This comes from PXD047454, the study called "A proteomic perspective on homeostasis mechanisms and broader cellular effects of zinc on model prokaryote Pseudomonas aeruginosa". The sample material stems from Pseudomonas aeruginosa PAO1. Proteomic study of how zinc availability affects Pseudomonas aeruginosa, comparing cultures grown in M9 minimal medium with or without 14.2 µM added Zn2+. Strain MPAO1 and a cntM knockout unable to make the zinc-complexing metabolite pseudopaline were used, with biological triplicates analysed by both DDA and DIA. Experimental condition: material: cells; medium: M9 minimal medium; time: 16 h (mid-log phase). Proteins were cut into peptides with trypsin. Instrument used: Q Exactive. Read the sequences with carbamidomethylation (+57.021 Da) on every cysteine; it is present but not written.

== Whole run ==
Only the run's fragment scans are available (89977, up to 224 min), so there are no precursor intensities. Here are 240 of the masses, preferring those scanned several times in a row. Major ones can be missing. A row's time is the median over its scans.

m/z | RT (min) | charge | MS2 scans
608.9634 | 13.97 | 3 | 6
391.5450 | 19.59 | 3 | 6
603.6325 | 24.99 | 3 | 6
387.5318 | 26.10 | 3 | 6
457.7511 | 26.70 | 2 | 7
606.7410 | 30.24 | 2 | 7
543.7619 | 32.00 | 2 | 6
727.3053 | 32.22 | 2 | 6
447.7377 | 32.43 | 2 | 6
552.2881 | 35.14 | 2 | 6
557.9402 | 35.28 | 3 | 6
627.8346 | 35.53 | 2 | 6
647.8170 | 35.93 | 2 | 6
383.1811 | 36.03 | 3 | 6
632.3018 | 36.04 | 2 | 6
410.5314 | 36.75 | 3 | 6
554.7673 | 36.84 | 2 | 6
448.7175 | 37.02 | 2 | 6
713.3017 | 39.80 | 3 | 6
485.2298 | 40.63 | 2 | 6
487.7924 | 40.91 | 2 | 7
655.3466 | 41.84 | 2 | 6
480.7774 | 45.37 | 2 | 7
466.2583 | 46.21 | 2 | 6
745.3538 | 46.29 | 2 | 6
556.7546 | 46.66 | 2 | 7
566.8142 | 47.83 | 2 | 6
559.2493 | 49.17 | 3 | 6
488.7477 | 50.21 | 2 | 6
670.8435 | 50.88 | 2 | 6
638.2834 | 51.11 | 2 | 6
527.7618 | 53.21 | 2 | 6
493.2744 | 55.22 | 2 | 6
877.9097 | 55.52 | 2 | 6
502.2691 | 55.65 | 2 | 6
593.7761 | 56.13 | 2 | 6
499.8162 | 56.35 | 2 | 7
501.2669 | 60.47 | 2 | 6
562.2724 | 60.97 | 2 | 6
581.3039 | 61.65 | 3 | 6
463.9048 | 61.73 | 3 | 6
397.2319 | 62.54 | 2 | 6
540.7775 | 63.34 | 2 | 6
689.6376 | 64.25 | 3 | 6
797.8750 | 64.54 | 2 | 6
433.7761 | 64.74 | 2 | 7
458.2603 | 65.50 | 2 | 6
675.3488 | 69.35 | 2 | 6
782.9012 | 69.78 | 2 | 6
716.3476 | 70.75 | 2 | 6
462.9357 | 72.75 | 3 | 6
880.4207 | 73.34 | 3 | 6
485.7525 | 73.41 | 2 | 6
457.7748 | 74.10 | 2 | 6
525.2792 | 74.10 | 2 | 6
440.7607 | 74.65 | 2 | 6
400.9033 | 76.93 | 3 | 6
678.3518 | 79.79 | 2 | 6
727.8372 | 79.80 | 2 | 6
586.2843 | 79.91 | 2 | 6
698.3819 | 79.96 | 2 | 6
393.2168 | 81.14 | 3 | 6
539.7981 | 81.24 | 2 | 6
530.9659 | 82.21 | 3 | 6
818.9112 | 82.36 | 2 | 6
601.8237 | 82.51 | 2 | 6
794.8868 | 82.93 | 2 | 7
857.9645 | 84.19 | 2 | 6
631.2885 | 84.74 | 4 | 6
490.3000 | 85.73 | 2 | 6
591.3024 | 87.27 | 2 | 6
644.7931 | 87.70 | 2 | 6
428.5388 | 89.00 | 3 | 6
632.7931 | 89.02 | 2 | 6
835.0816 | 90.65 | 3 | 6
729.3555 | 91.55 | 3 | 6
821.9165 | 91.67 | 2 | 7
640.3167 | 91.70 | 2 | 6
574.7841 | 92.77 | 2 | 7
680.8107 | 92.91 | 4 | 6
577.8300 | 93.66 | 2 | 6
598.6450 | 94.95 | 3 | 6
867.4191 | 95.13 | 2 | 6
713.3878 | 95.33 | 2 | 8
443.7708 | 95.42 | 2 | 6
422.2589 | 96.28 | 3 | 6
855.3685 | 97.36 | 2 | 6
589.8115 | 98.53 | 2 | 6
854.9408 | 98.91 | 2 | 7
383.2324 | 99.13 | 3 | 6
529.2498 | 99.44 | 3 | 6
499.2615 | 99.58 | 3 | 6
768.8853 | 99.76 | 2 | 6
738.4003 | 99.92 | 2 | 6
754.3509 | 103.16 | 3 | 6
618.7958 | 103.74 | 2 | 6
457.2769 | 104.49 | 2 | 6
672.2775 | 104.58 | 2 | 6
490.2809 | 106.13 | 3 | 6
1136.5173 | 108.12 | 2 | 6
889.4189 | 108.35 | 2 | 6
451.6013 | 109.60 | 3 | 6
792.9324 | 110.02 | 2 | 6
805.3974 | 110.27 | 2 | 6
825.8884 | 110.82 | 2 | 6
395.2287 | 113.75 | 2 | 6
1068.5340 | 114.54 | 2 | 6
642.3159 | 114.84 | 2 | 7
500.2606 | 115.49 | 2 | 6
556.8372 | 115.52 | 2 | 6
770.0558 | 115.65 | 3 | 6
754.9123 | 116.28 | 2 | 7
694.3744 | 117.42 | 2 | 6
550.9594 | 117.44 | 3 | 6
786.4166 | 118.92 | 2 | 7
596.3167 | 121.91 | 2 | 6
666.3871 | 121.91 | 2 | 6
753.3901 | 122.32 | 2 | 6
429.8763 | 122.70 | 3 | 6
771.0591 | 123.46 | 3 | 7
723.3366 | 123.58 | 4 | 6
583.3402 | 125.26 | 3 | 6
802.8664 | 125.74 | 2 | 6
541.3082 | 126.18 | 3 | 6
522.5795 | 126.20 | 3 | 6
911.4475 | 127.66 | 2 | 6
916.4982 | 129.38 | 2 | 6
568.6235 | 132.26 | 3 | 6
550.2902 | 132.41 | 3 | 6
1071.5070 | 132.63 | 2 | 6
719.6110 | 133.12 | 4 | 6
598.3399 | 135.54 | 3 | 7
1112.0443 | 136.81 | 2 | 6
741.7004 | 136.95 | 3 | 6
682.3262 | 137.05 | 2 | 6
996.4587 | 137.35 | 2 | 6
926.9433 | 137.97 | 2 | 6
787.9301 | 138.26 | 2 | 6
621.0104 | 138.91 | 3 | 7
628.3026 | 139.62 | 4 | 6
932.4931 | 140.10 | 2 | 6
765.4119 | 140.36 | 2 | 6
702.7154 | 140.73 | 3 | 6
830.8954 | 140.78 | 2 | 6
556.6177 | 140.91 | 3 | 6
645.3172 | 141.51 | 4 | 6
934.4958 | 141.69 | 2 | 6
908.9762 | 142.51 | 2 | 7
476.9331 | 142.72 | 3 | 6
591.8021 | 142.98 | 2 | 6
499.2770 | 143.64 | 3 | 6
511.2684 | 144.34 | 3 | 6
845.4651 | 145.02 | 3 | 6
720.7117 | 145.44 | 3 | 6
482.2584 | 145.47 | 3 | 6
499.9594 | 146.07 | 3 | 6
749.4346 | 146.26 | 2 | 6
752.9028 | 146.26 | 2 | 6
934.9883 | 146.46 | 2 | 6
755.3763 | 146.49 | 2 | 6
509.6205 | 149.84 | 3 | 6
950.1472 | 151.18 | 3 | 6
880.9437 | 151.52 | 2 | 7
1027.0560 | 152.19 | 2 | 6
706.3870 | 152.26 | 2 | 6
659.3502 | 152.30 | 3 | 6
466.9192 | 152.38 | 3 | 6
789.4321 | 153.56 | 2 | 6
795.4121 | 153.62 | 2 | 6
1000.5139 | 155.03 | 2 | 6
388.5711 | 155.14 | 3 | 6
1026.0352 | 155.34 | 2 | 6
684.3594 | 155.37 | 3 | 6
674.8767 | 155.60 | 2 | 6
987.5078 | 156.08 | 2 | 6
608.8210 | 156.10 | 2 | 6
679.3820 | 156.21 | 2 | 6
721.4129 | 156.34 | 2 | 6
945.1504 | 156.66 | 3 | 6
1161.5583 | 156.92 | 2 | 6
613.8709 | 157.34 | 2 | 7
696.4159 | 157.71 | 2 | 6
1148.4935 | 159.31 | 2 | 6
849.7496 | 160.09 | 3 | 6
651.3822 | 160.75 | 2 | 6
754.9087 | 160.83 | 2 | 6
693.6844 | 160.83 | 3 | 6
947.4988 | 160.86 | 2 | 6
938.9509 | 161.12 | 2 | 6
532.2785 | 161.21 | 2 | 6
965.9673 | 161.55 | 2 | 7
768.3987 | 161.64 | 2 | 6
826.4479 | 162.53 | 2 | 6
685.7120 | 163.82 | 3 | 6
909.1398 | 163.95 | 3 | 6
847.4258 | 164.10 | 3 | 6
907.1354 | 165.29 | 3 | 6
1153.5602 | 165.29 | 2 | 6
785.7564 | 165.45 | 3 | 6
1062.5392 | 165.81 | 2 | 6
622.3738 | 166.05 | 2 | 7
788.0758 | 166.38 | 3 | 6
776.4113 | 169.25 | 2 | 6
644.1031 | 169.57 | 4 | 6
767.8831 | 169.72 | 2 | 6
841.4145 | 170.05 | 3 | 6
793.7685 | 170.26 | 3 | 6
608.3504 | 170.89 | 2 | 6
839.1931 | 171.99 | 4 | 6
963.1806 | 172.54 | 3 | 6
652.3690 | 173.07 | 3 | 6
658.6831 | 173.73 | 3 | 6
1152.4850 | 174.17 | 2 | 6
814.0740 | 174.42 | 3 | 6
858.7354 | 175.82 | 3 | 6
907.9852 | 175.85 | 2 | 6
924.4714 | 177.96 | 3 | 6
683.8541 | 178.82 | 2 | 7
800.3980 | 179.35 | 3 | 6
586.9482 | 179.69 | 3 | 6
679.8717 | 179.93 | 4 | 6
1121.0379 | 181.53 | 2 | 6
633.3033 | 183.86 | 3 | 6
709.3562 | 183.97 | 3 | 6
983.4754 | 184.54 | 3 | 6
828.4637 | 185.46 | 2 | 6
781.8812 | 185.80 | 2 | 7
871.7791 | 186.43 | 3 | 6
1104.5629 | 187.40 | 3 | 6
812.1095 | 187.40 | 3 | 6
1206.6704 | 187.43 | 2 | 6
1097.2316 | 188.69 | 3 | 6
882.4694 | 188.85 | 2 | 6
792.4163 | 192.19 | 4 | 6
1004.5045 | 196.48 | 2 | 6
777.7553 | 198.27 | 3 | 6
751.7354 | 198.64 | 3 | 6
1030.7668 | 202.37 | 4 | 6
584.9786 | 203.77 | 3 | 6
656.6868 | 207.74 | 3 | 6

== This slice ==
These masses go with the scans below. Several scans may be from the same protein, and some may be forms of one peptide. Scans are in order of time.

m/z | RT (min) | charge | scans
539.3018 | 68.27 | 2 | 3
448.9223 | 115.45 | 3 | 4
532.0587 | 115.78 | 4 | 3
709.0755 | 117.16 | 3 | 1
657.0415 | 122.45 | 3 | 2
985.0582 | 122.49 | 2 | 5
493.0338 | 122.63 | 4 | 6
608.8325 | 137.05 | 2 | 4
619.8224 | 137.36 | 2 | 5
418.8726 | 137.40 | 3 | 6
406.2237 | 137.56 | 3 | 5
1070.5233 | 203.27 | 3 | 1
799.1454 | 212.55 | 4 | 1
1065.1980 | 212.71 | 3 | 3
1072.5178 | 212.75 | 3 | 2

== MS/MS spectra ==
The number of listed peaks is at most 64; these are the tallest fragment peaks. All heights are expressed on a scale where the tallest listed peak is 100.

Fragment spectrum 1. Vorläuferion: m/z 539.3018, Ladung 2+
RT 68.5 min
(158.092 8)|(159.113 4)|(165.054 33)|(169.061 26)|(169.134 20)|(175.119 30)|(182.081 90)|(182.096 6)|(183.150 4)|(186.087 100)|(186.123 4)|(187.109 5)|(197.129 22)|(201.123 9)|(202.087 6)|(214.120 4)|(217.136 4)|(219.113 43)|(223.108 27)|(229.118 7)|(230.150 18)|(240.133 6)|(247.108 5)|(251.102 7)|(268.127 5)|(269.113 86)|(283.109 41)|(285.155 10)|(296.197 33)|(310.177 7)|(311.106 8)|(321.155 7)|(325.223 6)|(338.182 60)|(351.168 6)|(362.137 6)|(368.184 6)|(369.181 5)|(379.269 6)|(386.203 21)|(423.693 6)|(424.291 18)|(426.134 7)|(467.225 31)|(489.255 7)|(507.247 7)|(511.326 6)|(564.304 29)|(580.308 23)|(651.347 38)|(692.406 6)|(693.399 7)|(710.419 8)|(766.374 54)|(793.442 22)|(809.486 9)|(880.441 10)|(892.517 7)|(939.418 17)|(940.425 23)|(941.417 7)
Top hit: ANVTKPVVSY (near certain)
Protein: Succinate--CoA ligase [ADP-forming] subunit alpha (sucD, Q51567)
Identified fragments: 182.081 [y1+], 269.113 [y2+], 368.184 [y3+], 564.304 [y5+], 793.442 [y7+], 892.517 [y8+], 186.087 [b2+], 285.155 [b3+], 386.203 [b4+], 710.419 [b7+], 809.486 [b8+], 251.102 [y2-H2O+], 169.061 [b2-NH3+], 268.127 [b3-NH3+], 369.181 [b4-NH3+], 693.399 [b7-NH3+], 158.092 [a2+], 296.197 [int PVV], 325.223 [int KPV], 424.291 [int KPVV]

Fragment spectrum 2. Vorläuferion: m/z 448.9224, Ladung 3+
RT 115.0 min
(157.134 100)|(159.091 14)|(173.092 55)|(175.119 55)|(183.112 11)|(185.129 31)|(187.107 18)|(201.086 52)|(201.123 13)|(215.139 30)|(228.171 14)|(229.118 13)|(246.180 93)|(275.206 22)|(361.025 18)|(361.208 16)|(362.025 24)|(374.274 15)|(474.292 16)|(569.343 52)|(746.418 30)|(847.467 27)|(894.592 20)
Top hit: ALAELTGWEVKK (very likely)
Protein: Succinate--CoA ligase [ADP-forming] subunit alpha (sucD, Q51567)
Identified fragments: 275.206 [y2+], 374.274 [y3+], 746.418 [y6+], 847.467 [y7+], 185.129 [b2+], 157.134 [a2+], 228.171 [a3+], 159.091 [imm(W)]

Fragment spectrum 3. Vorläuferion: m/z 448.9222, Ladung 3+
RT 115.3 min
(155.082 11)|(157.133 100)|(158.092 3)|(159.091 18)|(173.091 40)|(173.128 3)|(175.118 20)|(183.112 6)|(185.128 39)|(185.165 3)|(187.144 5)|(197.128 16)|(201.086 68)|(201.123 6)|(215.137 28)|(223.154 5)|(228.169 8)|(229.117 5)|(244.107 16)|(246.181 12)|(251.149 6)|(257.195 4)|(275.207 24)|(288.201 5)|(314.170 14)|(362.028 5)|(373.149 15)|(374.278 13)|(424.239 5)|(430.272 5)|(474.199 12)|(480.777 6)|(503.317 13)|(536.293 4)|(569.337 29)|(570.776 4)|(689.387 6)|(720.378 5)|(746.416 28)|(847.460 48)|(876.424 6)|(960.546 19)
Same precursor as scan 2 and at about the same time. Recurring here: that scan's b2+, y2+, y3+, y6+ and y7+.
Top hit: ALAELTGWEVKK (near certain)
Protein: Succinate--CoA ligase [ADP-forming] subunit alpha (sucD, Q51567)
Identified fragments: 275.207 [y2+], 374.278 [y3+], 503.317 [y4+], 689.387 [y5+], 746.416 [y6+], 847.460 [y7+], 424.239 [y7++], 960.546 [y8+], 480.777 [y8++], 185.128 [b2+], 257.195 [y2-H2O+], 536.293 [y9-H2O++], 157.133 [a2+], 228.169 [a3+], 173.091 [int AE-CO], 187.144 [int LT-CO], 197.128 [int LT-H2O], 201.086 [int AE], 201.123 [int EV-CO], 215.137 [int LT], 229.117 [int EV], 244.107 [int GW], 314.170 [int LAE], 373.149 [int GWE], 474.199 [int TGWE], 159.091 [imm(W)]

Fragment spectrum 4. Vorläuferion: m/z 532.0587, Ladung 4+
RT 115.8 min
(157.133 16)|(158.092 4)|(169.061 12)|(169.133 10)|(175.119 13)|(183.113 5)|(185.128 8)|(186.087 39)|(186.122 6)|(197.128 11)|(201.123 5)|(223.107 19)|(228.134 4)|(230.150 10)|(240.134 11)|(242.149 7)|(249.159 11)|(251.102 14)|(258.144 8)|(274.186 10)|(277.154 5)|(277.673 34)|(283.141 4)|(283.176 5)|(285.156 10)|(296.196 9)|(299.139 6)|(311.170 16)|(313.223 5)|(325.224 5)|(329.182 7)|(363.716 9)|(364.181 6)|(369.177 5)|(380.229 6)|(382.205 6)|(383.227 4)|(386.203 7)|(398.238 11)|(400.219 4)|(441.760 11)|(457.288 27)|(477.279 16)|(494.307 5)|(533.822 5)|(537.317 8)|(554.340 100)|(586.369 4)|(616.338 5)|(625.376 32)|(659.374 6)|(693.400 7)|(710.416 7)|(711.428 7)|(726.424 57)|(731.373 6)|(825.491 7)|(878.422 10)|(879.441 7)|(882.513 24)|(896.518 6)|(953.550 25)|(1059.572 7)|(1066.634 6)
Against scan 1, this peptide measures about 1047.62 Da heavier. Recurring here: that scan's b2+, b3+, b4+ and b7+.
Top hit: ANVTKPVVSYIAGVTAPPGKR (near certain)
Protein: Succinate--CoA ligase [ADP-forming] subunit alpha (sucD, Q51567)
Identified fragments: 175.119 [y1+], 457.288 [y4+], 554.340 [y5+], 277.673 [y5++], 625.376 [y6+], 726.424 [y7+], 363.716 [y7++], 825.491 [y8+], 882.513 [y9+], 441.760 [y9++], 953.550 [y10+], 477.279 [y10++], 1066.634 [y11+], 533.822 [y11++], 186.087 [b2+], 285.156 [b3+], 386.203 [b4+], 710.416 [b7+], 896.518 [b9+], 1059.572 [b10+], 537.317 [y5-NH3+], 169.061 [b2-NH3+], 369.177 [b4-NH3+], 158.092 [a2+], 157.133 [int IA-CO], 169.133 [int PV-CO], 183.113 [int VT-H2O], 185.128 [int IA], 186.122 [int GK], 197.128 [int PV], 201.123 [int VT], 223.107 [int SY-CO], 228.134 [int AGV], 230.150 [int TK], 240.134 [int GVT-H2O], 242.149 [int IAG], 249.159 [int YI-CO], 251.102 [int SY], 258.144 [int GVT], 277.154 [int YI], 283.176 [int PGK], 296.196 [int PVV], 325.224 [int KPV], 329.182 [int AGVT], 380.229 [int PPGK], 383.227 [int PVVS], 659.374 [int PVVSYI]

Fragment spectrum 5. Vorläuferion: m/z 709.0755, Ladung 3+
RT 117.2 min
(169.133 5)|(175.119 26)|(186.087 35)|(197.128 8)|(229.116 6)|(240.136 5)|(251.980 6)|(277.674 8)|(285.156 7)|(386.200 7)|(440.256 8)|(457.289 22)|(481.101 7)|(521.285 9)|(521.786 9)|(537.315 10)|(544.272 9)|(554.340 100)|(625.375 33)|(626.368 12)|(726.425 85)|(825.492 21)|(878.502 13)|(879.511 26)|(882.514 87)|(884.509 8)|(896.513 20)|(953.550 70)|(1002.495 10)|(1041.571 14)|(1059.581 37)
Same neutral mass as scan 4, at another charge. Shared peaks include scan 4's y4+, y5+, y5++, y6+, y7+, y8+, y9+ and y10+.
Top hit: ANVTKPVVSYIAGVTAPPGKR (near certain)
Protein: Succinate--CoA ligase [ADP-forming] subunit alpha (sucD, Q51567)
Identified fragments: 175.119 [y1+], 457.289 [y4+], 554.340 [y5+], 277.674 [y5++], 625.375 [y6+], 726.425 [y7+], 825.492 [y8+], 882.514 [y9+], 953.550 [y10+], 186.087 [b2+], 285.156 [b3+], 386.200 [b4+], 896.513 [b9+], 1059.581 [b10+], 440.256 [y4-NH3+], 537.315 [y5-NH3+], 878.502 [b9-H2O+], 1041.571 [b10-H2O+], 521.285 [b10-H2O++], 521.786 [b10-NH3++], 169.133 [int PV-CO], 197.128 [int PV]

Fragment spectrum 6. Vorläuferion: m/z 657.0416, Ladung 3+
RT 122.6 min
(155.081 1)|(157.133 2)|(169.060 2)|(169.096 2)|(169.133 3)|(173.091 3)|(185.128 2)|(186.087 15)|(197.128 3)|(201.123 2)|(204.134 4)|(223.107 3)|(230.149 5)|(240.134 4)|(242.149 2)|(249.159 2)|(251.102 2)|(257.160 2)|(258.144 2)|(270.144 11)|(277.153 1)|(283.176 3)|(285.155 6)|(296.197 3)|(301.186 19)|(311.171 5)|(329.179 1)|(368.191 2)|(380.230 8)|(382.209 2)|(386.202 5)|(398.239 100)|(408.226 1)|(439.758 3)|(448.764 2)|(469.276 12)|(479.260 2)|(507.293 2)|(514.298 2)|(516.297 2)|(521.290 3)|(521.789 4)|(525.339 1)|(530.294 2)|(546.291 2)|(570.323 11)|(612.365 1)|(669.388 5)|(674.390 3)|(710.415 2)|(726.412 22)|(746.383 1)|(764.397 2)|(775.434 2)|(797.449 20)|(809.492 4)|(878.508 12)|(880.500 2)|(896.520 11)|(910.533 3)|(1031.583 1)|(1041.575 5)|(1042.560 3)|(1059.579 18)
Against scan 5, the neutral mass is about 156.10 Da lighter. Shared peaks include that scan's b2+, b3+, b4+, b9+ and b10+. Moved by the same mass: that scan's y4+ to 301.186 (y3+ here), y5+ to 398.239 (y4+ here), y6+ to 469.276 (y5+ here), y7+ to 570.323 (y6+ here), y8+ to 669.388 (y7+ here).
Top hit: ANVTKPVVSYIAGVTAPPGK (near certain)
Protein: Succinate--CoA ligase [ADP-forming] subunit alpha (sucD, Q51567)
Identified fragments: 204.134 [y2+], 301.186 [y3+], 398.239 [y4+], 469.276 [y5+], 570.323 [y6+], 669.388 [y7+], 726.412 [y8+], 797.449 [y9+], 910.533 [y10+], 186.087 [b2+], 285.155 [b3+], 386.202 [b4+], 514.298 [b5+], 710.415 [b7+], 809.492 [b8+], 896.520 [b9+], 448.764 [b9++], 1059.579 [b10+], 530.294 [b10++], 283.176 [y3-H2O+], 380.230 [y4-H2O+], 277.153 [y6-NH3++], 169.060 [b2-NH3+], 368.191 [b4-H2O+], 878.508 [b9-H2O+], 439.758 [b9-H2O++], 1041.575 [b10-H2O+], 1042.560 [b10-NH3+], 521.290 [b10-H2O++], 257.160 [a3+], 1031.583 [a10+], 155.081 [int PG], 157.133 [int IA-CO], 169.096 [int AP], 169.133 [int PV-CO], 173.091 [int TA], 185.128 [int IA], 197.128 [int PV], 201.123 [int VT], 223.107 [int SY-CO], 230.149 [int TK], 240.134 [int GVT-H2O], 242.149 [int IAG], 251.102 [int SY], 258.144 [int GVT], 270.144 [int TAP], 296.197 [int PVV], 329.179 [int AGVT], 546.291 [int PVVSY], 521.789 [b10-H2O++ iso1]

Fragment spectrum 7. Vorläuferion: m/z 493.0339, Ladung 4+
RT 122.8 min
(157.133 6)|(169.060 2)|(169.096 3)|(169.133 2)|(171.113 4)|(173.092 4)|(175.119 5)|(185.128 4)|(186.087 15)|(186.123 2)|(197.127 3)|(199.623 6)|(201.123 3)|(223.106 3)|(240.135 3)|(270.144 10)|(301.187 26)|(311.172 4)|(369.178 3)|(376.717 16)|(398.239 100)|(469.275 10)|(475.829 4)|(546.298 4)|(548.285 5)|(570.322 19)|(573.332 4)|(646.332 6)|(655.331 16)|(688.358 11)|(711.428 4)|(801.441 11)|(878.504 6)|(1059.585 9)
Same neutral mass as scan 6, at another charge and at about the same time. Recurring here: that scan's b2+, b10+, y3+, y4+, y5+ and y6+.
Top hit: ANVTKPVVSYIAGVTAPPGK (very likely)
Protein: Succinate--CoA ligase [ADP-forming] subunit alpha (sucD, Q51567)
Identified fragments: 301.187 [y3+], 398.239 [y4+], 199.623 [y4++], 469.275 [y5+], 570.322 [y6+], 186.087 [b2+], 1059.585 [b10+], 186.123 [y2-H2O+], 169.060 [b2-NH3+], 369.178 [b4-NH3+], 878.504 [b9-H2O+], 157.133 [int IA-CO], 169.096 [int AP], 169.133 [int PV-CO], 173.092 [int TA], 185.128 [int IA], 197.127 [int PV], 201.123 [int VT], 270.144 [int TAP]

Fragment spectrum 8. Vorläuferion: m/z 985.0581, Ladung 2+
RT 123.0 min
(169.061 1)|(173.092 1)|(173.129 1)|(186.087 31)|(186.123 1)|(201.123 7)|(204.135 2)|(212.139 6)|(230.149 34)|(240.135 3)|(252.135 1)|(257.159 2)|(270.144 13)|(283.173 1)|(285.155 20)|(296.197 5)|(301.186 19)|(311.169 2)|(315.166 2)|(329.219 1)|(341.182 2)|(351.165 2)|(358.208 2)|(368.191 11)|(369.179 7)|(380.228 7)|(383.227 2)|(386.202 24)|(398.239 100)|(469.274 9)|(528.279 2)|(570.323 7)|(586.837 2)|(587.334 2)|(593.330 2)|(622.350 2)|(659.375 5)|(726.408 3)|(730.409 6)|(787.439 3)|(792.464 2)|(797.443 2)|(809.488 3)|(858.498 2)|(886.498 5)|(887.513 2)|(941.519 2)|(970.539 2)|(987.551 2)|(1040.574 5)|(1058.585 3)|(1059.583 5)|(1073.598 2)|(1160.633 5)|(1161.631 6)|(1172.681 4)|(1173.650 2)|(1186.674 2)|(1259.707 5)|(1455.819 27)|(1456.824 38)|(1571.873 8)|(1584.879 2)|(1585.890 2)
Same neutral mass as scan 6, at another charge and at about the same time. Shared peaks include scan 6's b10+, y2+, y3+, y4+, y5+, y6+, y8+ and y9+.
Top hit: ANVTKPVVSYIAGVTAPPGK (near certain)
Protein: Succinate--CoA ligase [ADP-forming] subunit alpha (sucD, Q51567)
Identified fragments: 204.135 [y2+], 301.186 [y3+], 398.239 [y4+], 469.274 [y5+], 570.323 [y6+], 726.408 [y8+], 797.443 [y9+], 1073.598 [y11+], 1160.633 [y12+], 1259.707 [y13+], 1455.819 [y15+], 792.464 [y16++], 186.087 [b2+], 285.155 [b3+], 386.202 [b4+], 809.488 [b8+], 1059.583 [b10+], 586.837 [b11++], 622.350 [b12++], 1571.873 [b16+], 186.123 [y2-H2O+], 283.173 [y3-H2O+], 380.228 [y4-H2O+], 169.061 [b2-NH3+], 368.191 [b4-H2O+], 369.179 [b4-NH3+], 257.159 [a3+], 358.208 [a4+], 173.092 [int TA], 173.129 [int VT-CO], 201.123 [int VT], 212.139 [int TK-H2O], 230.149 [int TK], 252.135 [int PPG], 270.144 [int TAP], 296.197 [int PVV], 315.166 [int NVT], 329.219 [int VTK], 383.227 [int PVVS], 659.375 [int PVVSYI], 587.334 [b11++ iso1], 1161.631 [y12+ iso1], 1456.824 [y15+ iso1]

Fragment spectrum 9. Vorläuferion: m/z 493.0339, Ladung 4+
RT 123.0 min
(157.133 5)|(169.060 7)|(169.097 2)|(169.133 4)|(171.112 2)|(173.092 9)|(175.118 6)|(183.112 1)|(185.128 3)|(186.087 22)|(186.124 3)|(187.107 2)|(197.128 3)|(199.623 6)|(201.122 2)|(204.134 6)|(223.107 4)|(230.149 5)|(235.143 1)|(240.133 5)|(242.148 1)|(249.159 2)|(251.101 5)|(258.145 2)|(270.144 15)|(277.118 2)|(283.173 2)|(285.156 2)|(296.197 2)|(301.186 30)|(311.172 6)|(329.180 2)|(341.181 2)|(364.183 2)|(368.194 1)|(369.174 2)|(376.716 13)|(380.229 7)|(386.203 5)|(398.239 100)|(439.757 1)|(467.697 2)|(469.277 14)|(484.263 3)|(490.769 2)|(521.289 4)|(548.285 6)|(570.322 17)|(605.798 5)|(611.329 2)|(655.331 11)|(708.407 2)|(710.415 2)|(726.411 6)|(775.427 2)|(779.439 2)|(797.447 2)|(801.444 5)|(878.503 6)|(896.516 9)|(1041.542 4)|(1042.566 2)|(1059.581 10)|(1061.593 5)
Same precursor as scan 7 and at about the same time. The peaks in common include scan 7's b2+, b10+, y3+, y4+, y4++, y5+ and y6+.
Top hit: ANVTKPVVSYIAGVTAPPGK (near certain)
Protein: Succinate--CoA ligase [ADP-forming] subunit alpha (sucD, Q51567)
Identified fragments: 204.134 [y2+], 301.186 [y3+], 398.239 [y4+], 199.623 [y4++], 469.277 [y5+], 235.143 [y5++], 570.322 [y6+], 726.411 [y8+], 797.447 [y9+], 186.087 [b2+], 285.156 [b3+], 386.203 [b4+], 710.415 [b7+], 896.516 [b9+], 1059.581 [b10+], 186.124 [y2-H2O+], 187.107 [y2-NH3+], 283.173 [y3-H2O+], 380.229 [y4-H2O+], 708.407 [y8-H2O+], 779.439 [y9-H2O+], 169.060 [b2-NH3+], 368.194 [b4-H2O+], 369.174 [b4-NH3+], 878.503 [b9-H2O+], 439.757 [b9-H2O++], 1042.566 [b10-NH3+], 521.289 [b10-H2O++], 157.133 [int IA-CO], 169.097 [int AP], 169.133 [int PV-CO], 173.092 [int TA], 183.112 [int VT-H2O], 185.128 [int IA], 197.128 [int PV], 201.122 [int VT], 223.107 [int SY-CO], 230.149 [int TK], 240.133 [int GVT-H2O], 242.148 [int IAG], 251.101 [int SY], 258.145 [int GVT], 270.144 [int TAP], 296.197 [int PVV], 329.180 [int AGVT]

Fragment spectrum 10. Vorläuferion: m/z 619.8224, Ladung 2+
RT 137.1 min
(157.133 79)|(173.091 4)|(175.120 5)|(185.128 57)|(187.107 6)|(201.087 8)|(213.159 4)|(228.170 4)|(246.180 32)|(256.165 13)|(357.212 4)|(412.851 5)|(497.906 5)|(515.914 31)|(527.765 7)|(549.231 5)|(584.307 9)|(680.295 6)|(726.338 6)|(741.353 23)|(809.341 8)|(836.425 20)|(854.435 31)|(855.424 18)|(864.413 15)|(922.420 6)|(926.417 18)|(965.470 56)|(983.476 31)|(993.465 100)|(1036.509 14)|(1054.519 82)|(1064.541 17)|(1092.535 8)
Compared with scan 3, this peptide measures about 106.11 Da lighter. The peaks in common include that scan's b2+. Moved by the same mass: scan 3's y7+ to 741.353 (y6+ here), y8+ to 854.435 (y7+ here).
Top hit: ALAELTGWEVK with a sodium ion in place of a proton (+21.982 Da) (unlocalised) (very likely)
Protein: Succinate--CoA ligase [ADP-forming] subunit alpha (sucD, Q51567)
Identified fragments: 246.180 [y2+], 741.353 [y6+], 854.435 [y7+], 983.476 [y8+], 1054.519 [y9+], 527.765 [y9++], 584.307 [y10++], 185.128 [b2+], 256.165 [b3+], 993.465 [b9+], 1092.535 [b10+], 836.425 [y7-H2O+], 965.470 [y8-H2O+], 1036.509 [y9-H2O+], 157.133 [a2+], 228.170 [a3+], 1064.541 [a10+], 173.091 [int AE-CO], 201.087 [int AE]

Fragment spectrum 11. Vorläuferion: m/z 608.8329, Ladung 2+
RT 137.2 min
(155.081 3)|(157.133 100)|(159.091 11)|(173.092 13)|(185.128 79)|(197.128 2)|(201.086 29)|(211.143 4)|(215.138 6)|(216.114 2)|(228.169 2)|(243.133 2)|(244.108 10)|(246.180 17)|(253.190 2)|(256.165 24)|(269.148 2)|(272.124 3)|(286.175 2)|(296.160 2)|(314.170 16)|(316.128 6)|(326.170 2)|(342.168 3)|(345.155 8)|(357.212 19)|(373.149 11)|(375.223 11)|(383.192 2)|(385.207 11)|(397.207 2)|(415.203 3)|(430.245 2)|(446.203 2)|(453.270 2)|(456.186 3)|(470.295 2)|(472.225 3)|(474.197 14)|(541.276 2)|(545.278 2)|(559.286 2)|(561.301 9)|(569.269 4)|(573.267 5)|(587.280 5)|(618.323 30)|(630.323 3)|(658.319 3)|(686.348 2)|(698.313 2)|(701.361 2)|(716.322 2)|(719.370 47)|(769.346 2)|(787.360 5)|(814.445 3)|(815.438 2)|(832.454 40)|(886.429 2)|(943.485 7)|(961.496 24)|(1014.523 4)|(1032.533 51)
Against scan 10, the neutral mass is about 21.98 Da lighter. The peaks in common include that scan's b2+, b3+ and y2+. Moved by the same mass: that scan's y6+ to 719.370, y7+ to 832.454, y8+ to 961.496, y9+ to 1032.533.
Top hit: ALAELTGWEVK (near certain)
Protein: Succinate--CoA ligase [ADP-forming] subunit alpha (sucD, Q51567)
Identified fragments: 246.180 [y2+], 375.223 [y3+], 561.301 [y4+], 618.323 [y5+], 719.370 [y6+], 832.454 [y7+], 961.496 [y8+], 1032.533 [y9+], 185.128 [b2+], 256.165 [b3+], 385.207 [b4+], 357.212 [y3-H2O+], 701.361 [y6-H2O+], 814.445 [y7-H2O+], 943.485 [y8-H2O+], 1014.523 [y9-H2O+], 157.133 [a2+], 228.169 [a3+], 173.092 [int AE-CO], 197.128 [int LT-H2O], 201.086 [int AE], 215.138 [int LT], 216.114 [int GW-CO], 243.133 [int EL], 244.108 [int GW], 296.160 [int LAE-H2O], 314.170 [int LAE], 316.128 [int WE], 345.155 [int TGW], 373.149 [int GWE], 474.197 [int TGWE], 159.091 [imm(W)]

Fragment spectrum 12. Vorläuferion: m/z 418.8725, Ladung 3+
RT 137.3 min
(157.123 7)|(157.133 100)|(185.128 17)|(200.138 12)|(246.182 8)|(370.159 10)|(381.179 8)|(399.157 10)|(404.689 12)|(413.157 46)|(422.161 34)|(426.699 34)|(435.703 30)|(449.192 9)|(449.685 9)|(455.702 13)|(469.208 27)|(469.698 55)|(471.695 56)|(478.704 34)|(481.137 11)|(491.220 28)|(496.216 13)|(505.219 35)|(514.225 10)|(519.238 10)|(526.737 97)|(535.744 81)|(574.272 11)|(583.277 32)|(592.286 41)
Top hit: no reliable match

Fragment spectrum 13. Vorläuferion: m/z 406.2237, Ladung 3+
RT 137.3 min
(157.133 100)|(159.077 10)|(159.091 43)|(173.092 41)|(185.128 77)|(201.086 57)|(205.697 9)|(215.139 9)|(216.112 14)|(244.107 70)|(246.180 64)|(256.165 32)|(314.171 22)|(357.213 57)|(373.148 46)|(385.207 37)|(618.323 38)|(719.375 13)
Same neutral mass as scan 11, at another charge and at about the same time. Recurring here: that scan's b2+, b3+, b4+, y2+, y5+ and y6+.
Top hit: ALAELTGWEVK (near certain)
Protein: Succinate--CoA ligase [ADP-forming] subunit alpha (sucD, Q51567)
Identified fragments: 246.180 [y2+], 618.323 [y5+], 719.375 [y6+], 185.128 [b2+], 256.165 [b3+], 385.207 [b4+], 357.213 [y3-H2O+], 157.133 [a2+], 159.077 [int TG], 173.092 [int AE-CO], 201.086 [int AE], 215.139 [int LT], 216.112 [int GW-CO], 244.107 [int GW], 314.171 [int LAE], 373.148 [int GWE], 159.091 [imm(W)]

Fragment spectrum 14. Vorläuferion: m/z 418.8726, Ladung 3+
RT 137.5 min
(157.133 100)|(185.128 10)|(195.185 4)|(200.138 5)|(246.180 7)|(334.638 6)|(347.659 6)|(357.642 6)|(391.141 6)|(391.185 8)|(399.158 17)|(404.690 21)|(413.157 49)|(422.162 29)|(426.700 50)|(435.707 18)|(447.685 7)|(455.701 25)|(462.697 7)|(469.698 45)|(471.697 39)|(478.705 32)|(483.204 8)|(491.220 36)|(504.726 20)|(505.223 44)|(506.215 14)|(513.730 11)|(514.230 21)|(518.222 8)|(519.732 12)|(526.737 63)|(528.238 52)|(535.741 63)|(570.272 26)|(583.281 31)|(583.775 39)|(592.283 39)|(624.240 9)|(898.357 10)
Top hit: unidentified

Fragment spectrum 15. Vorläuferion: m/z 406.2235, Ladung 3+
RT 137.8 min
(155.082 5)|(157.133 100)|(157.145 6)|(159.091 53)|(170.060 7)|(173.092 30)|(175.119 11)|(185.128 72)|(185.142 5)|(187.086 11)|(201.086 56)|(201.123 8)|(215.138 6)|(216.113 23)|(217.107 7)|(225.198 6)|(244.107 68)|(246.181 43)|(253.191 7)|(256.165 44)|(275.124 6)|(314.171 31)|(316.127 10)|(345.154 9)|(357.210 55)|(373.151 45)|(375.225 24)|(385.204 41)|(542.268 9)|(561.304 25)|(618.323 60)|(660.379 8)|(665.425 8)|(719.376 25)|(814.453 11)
The same precursor as scan 13. The peaks in common include that scan's b2+, b3+, b4+, y2+, y5+ and y6+.
Top hit: ALAELTGWEVK (near certain)
Protein: Succinate--CoA ligase [ADP-forming] subunit alpha (sucD, Q51567)
Identified fragments: 246.181 [y2+], 375.225 [y3+], 561.304 [y4+], 618.323 [y5+], 719.376 [y6+], 185.128 [b2+], 256.165 [b3+], 385.204 [b4+], 357.210 [y3-H2O+], 814.453 [y7-H2O+], 157.133 [a2+], 173.092 [int AE-CO], 201.086 [int AE], 215.138 [int LT], 216.113 [int GW-CO], 244.107 [int GW], 314.171 [int LAE], 316.127 [int WE], 345.154 [int TGW], 373.151 [int GWE], 159.091 [imm(W)]

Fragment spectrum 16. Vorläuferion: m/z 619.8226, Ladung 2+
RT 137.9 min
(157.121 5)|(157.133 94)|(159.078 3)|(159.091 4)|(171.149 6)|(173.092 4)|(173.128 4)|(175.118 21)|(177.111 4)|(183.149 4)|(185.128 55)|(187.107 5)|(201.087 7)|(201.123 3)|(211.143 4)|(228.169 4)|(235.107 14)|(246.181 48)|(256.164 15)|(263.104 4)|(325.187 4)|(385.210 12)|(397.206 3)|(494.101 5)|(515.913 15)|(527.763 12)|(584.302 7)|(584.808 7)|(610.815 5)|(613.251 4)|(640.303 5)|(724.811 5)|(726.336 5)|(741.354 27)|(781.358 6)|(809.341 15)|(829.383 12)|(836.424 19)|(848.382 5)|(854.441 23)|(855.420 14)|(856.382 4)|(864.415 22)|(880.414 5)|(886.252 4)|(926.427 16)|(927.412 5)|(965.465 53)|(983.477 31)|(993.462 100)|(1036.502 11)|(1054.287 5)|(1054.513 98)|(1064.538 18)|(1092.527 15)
The same precursor as scan 10. The peaks in common include that scan's b10+, y2+, y6+, y7+, y8+, y9+, y9++ and y10++.
Top hit: ALAELTGWEVK, carrying a sodium ion in place of a proton (+21.982 Da) at an undetermined site (very likely)
Protein: Succinate--CoA ligase [ADP-forming] subunit alpha (sucD, Q51567)
Identified fragments: 246.181 [y2+], 397.206 [y3+], 640.303 [y5+], 741.354 [y6+], 854.441 [y7+], 983.477 [y8+], 1054.513 [y9+], 527.763 [y9++], 584.302 [y10++], 185.128 [b2+], 256.164 [b3+], 385.210 [b4+], 993.462 [b9+], 1092.527 [b10+], 836.424 [y7-H2O+], 965.465 [y8-H2O+], 1036.502 [y9-H2O+], 157.133 [a2+], 228.169 [a3+], 1064.538 [a10+], 610.815 [prec-H2O++], 159.078 [int TG], 173.092 [int AE-CO], 201.087 [int AE], 159.091 [imm(W)], 584.808 [y10++ iso1]

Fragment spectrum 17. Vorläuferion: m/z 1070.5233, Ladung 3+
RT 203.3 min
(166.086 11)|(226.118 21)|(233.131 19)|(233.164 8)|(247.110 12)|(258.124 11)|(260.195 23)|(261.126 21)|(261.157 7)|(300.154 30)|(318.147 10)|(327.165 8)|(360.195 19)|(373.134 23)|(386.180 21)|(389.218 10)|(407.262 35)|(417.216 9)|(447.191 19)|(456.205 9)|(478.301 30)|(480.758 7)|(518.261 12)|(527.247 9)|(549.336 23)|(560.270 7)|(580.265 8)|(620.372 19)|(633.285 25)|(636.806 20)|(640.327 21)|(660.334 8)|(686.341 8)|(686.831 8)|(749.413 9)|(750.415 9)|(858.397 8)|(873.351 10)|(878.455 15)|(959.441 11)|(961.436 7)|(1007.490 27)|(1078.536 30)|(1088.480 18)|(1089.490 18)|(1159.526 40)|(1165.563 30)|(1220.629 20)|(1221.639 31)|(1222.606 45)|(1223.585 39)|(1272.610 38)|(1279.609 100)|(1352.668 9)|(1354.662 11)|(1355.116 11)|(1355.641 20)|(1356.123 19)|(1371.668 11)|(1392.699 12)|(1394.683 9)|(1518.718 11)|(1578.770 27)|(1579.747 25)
Top hit: LFQEDPQTEAIVM[+15.9949]IGEIGGSAEEEAAAFIK (near certain)
Protein: Succinate--CoA ligase [ADP-forming] subunit alpha (sucD, Q51567)
Identified fragments: 260.195 [y2+], 407.262 [y3+], 478.301 [y4+], 549.336 [y5+], 620.372 [y6+], 749.413 [y7+], 878.455 [y8+], 1007.490 [y9+], 1078.536 [y10+], 1165.563 [y11+], 1222.606 [y12+], 1279.609 [y13+], 1392.699 [y14+], 1578.770 [y16+], 261.157 [b2+], 389.218 [b3+], 518.261 [b4+], 633.285 [b5+], 858.397 [b7+], 959.441 [b8+], 1088.480 [b9+], 1159.526 [b10+], 1272.610 [b11+], 1371.668 [b12+], 1518.718 [b13+], 1354.662 [b12-NH3+], 233.164 [a2+], 226.118 [int PQ], 233.131 [int M[+15.9949]I-CO], 247.110 [int VM[+15.9949]], 261.126 [int M[+15.9949]I], 300.154 [int IGE], 318.147 [int M[+15.9949]IG], 327.165 [int PQT], 360.195 [int IVM[+15.9949]], 373.134 [int QED], 417.216 [int VM[+15.9949]IG], 447.191 [int M[+15.9949]IGE], 456.205 [int PQTE], 527.247 [int PQTEA], 640.327 [int PQTEAI], 1089.490 [b9+ iso1]

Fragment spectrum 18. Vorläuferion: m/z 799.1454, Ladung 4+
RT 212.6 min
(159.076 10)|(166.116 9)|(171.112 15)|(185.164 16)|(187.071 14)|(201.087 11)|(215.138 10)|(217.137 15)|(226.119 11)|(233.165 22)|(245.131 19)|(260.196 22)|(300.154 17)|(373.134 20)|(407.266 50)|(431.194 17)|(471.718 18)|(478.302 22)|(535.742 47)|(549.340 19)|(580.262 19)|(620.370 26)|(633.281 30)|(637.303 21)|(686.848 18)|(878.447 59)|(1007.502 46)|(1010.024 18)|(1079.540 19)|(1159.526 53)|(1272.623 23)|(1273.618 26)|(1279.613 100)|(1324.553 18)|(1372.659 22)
Against scan 17, this peptide measures about 16.00 Da lighter. Recurring here: that scan's y2+, y3+, y4+, y5+, y6+, y8+, y9+ and y13+.
Top hit: LFQEDPQTEAIVMIGEIGGSAEEEAAAFIK (very likely)
Protein: Succinate--CoA ligase [ADP-forming] subunit alpha (sucD, Q51567)
Identified fragments: 260.196 [y2+], 407.266 [y3+], 478.302 [y4+], 549.340 [y5+], 620.370 [y6+], 878.447 [y8+], 1007.502 [y9+], 1279.613 [y13+], 633.281 [b5+], 1159.526 [b10+], 1272.623 [b11+], 233.165 [a2+], 159.076 [int SA], 171.112 [int IG], 187.071 [int GE], 201.087 [int EA], 217.137 [int MI-CO], 226.119 [int PQ], 245.131 [int MI], 300.154 [int IGE], 373.134 [int QED], 431.194 [int MIGE], 1273.618 [b11+ iso1]

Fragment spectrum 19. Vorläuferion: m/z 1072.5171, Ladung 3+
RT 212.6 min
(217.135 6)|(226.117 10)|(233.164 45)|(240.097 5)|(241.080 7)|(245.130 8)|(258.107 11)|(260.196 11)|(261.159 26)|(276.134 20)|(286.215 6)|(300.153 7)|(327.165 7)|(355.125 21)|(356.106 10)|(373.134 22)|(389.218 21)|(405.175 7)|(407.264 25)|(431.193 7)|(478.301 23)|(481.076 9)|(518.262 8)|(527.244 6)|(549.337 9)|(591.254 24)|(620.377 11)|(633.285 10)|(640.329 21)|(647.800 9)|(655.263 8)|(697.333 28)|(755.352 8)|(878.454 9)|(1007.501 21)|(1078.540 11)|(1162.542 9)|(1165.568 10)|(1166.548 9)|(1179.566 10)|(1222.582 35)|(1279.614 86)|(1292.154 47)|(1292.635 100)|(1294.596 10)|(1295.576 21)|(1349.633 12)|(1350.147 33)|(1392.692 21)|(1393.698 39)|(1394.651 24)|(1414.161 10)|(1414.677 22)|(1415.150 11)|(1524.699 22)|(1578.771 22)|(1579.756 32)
Compared with scan 18, this peptide measures about 21.98 Da heavier. Recurring here: scan 18's y2+, y3+, y4+, y5+, y6+, y8+, y9+ and y13+. Moved by the same mass: that scan's b11+ to 1294.596.
Top hit: LFQEDPQTEAIVMIGEIGGSAEEEAAAFIK with a sodium ion in place of a proton (+21.982 Da) (unlocalised) (very likely)
Protein: Succinate--CoA ligase [ADP-forming] subunit alpha (sucD, Q51567)
Identified fragments: 260.196 [y2+], 407.264 [y3+], 478.301 [y4+], 549.337 [y5+], 620.377 [y6+], 878.454 [y8+], 1007.501 [y9+], 1078.540 [y10+], 1165.568 [y11+], 1222.582 [y12+], 1279.614 [y13+], 1392.692 [y14+], 1578.771 [y16+], 1179.566 [y23++], 1349.633 [y26++], 1414.161 [y27++], 261.159 [b2+], 389.218 [b3+], 518.262 [b4+], 633.285 [b5+], 1294.596 [b11+], 1524.699 [b13+], 233.164 [a2+], 217.135 [int MI-CO], 226.117 [int PQ], 240.097 [int QE-H2O], 245.130 [int MI], 258.107 [int QE], 276.134 [int FQ], 300.153 [int IGE], 327.165 [int PQT], 355.125 [int QED-H2O], 373.134 [int QED], 405.175 [int FQE], 431.193 [int MIGE]

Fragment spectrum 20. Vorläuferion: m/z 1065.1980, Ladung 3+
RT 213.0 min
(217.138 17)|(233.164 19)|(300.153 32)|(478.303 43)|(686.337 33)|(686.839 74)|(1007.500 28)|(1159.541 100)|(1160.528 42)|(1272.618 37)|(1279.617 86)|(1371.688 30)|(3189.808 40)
Same neutral mass as scan 18, in a different charge state and at about the same time. Recurring here: scan 18's b10+, b11+, y4+, y9+ and y13+.
Top hit: LFQEDPQTEAIVMIGEIGGSAEEEAAAFIK (toss-up)
Protein: Succinate--CoA ligase [ADP-forming] subunit alpha (sucD, Q51567), if the peptide is right
Identified fragments: 478.303 [y4+], 1007.500 [y9+], 1279.617 [y13+], 1159.541 [b10+], 1272.618 [b11+], 1371.688 [b12+], 233.164 [a2+]

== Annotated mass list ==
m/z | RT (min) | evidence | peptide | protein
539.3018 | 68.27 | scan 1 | ANVTKPVVSY | sucD
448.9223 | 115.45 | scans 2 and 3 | ALAELTGWEVKK | sucD
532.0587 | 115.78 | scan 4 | ANVTKPVVSYIAGVTAPPGKR | sucD
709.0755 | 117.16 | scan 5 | ANVTKPVVSYIAGVTAPPGKR | sucD
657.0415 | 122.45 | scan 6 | ANVTKPVVSYIAGVTAPPGK | sucD
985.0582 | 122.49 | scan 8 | ANVTKPVVSYIAGVTAPPGK | sucD
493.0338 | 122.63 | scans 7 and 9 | ANVTKPVVSYIAGVTAPPGK | sucD
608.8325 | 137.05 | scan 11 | ALAELTGWEVK | sucD
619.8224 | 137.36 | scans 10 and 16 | ALAELTGWEVK plus a sodium ion in place of a proton (+21.982 Da), site not determined | sucD
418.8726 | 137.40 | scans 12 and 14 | no label | -
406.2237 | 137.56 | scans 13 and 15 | ALAELTGWEVK | sucD
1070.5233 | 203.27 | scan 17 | LFQEDPQTEAIVM[+15.9949]IGEIGGSAEEEAAAFIK | sucD
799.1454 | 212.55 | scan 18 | LFQEDPQTEAIVMIGEIGGSAEEEAAAFIK | sucD
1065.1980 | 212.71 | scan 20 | LFQEDPQTEAIVMIGEIGGSAEEEAAAFIK (uncertain) | sucD, if the peptide is right
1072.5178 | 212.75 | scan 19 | LFQEDPQTEAIVMIGEIGGSAEEEAAAFIK with a sodium ion in place of a proton (+21.982 Da); the site is not settled | sucD

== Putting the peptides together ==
- Scans 1, 2, 3, 4, 5, 6, 7, 8, 9, 10, 11, 13, 15, 16, 17, 18 and 19: 6 peptides of Succinate--CoA ligase [ADP-forming] subunit alpha (sucD, Q51567). These scans cover residues 194-244 and 283-294 of its 295 residues. Scan 20 may belong here too.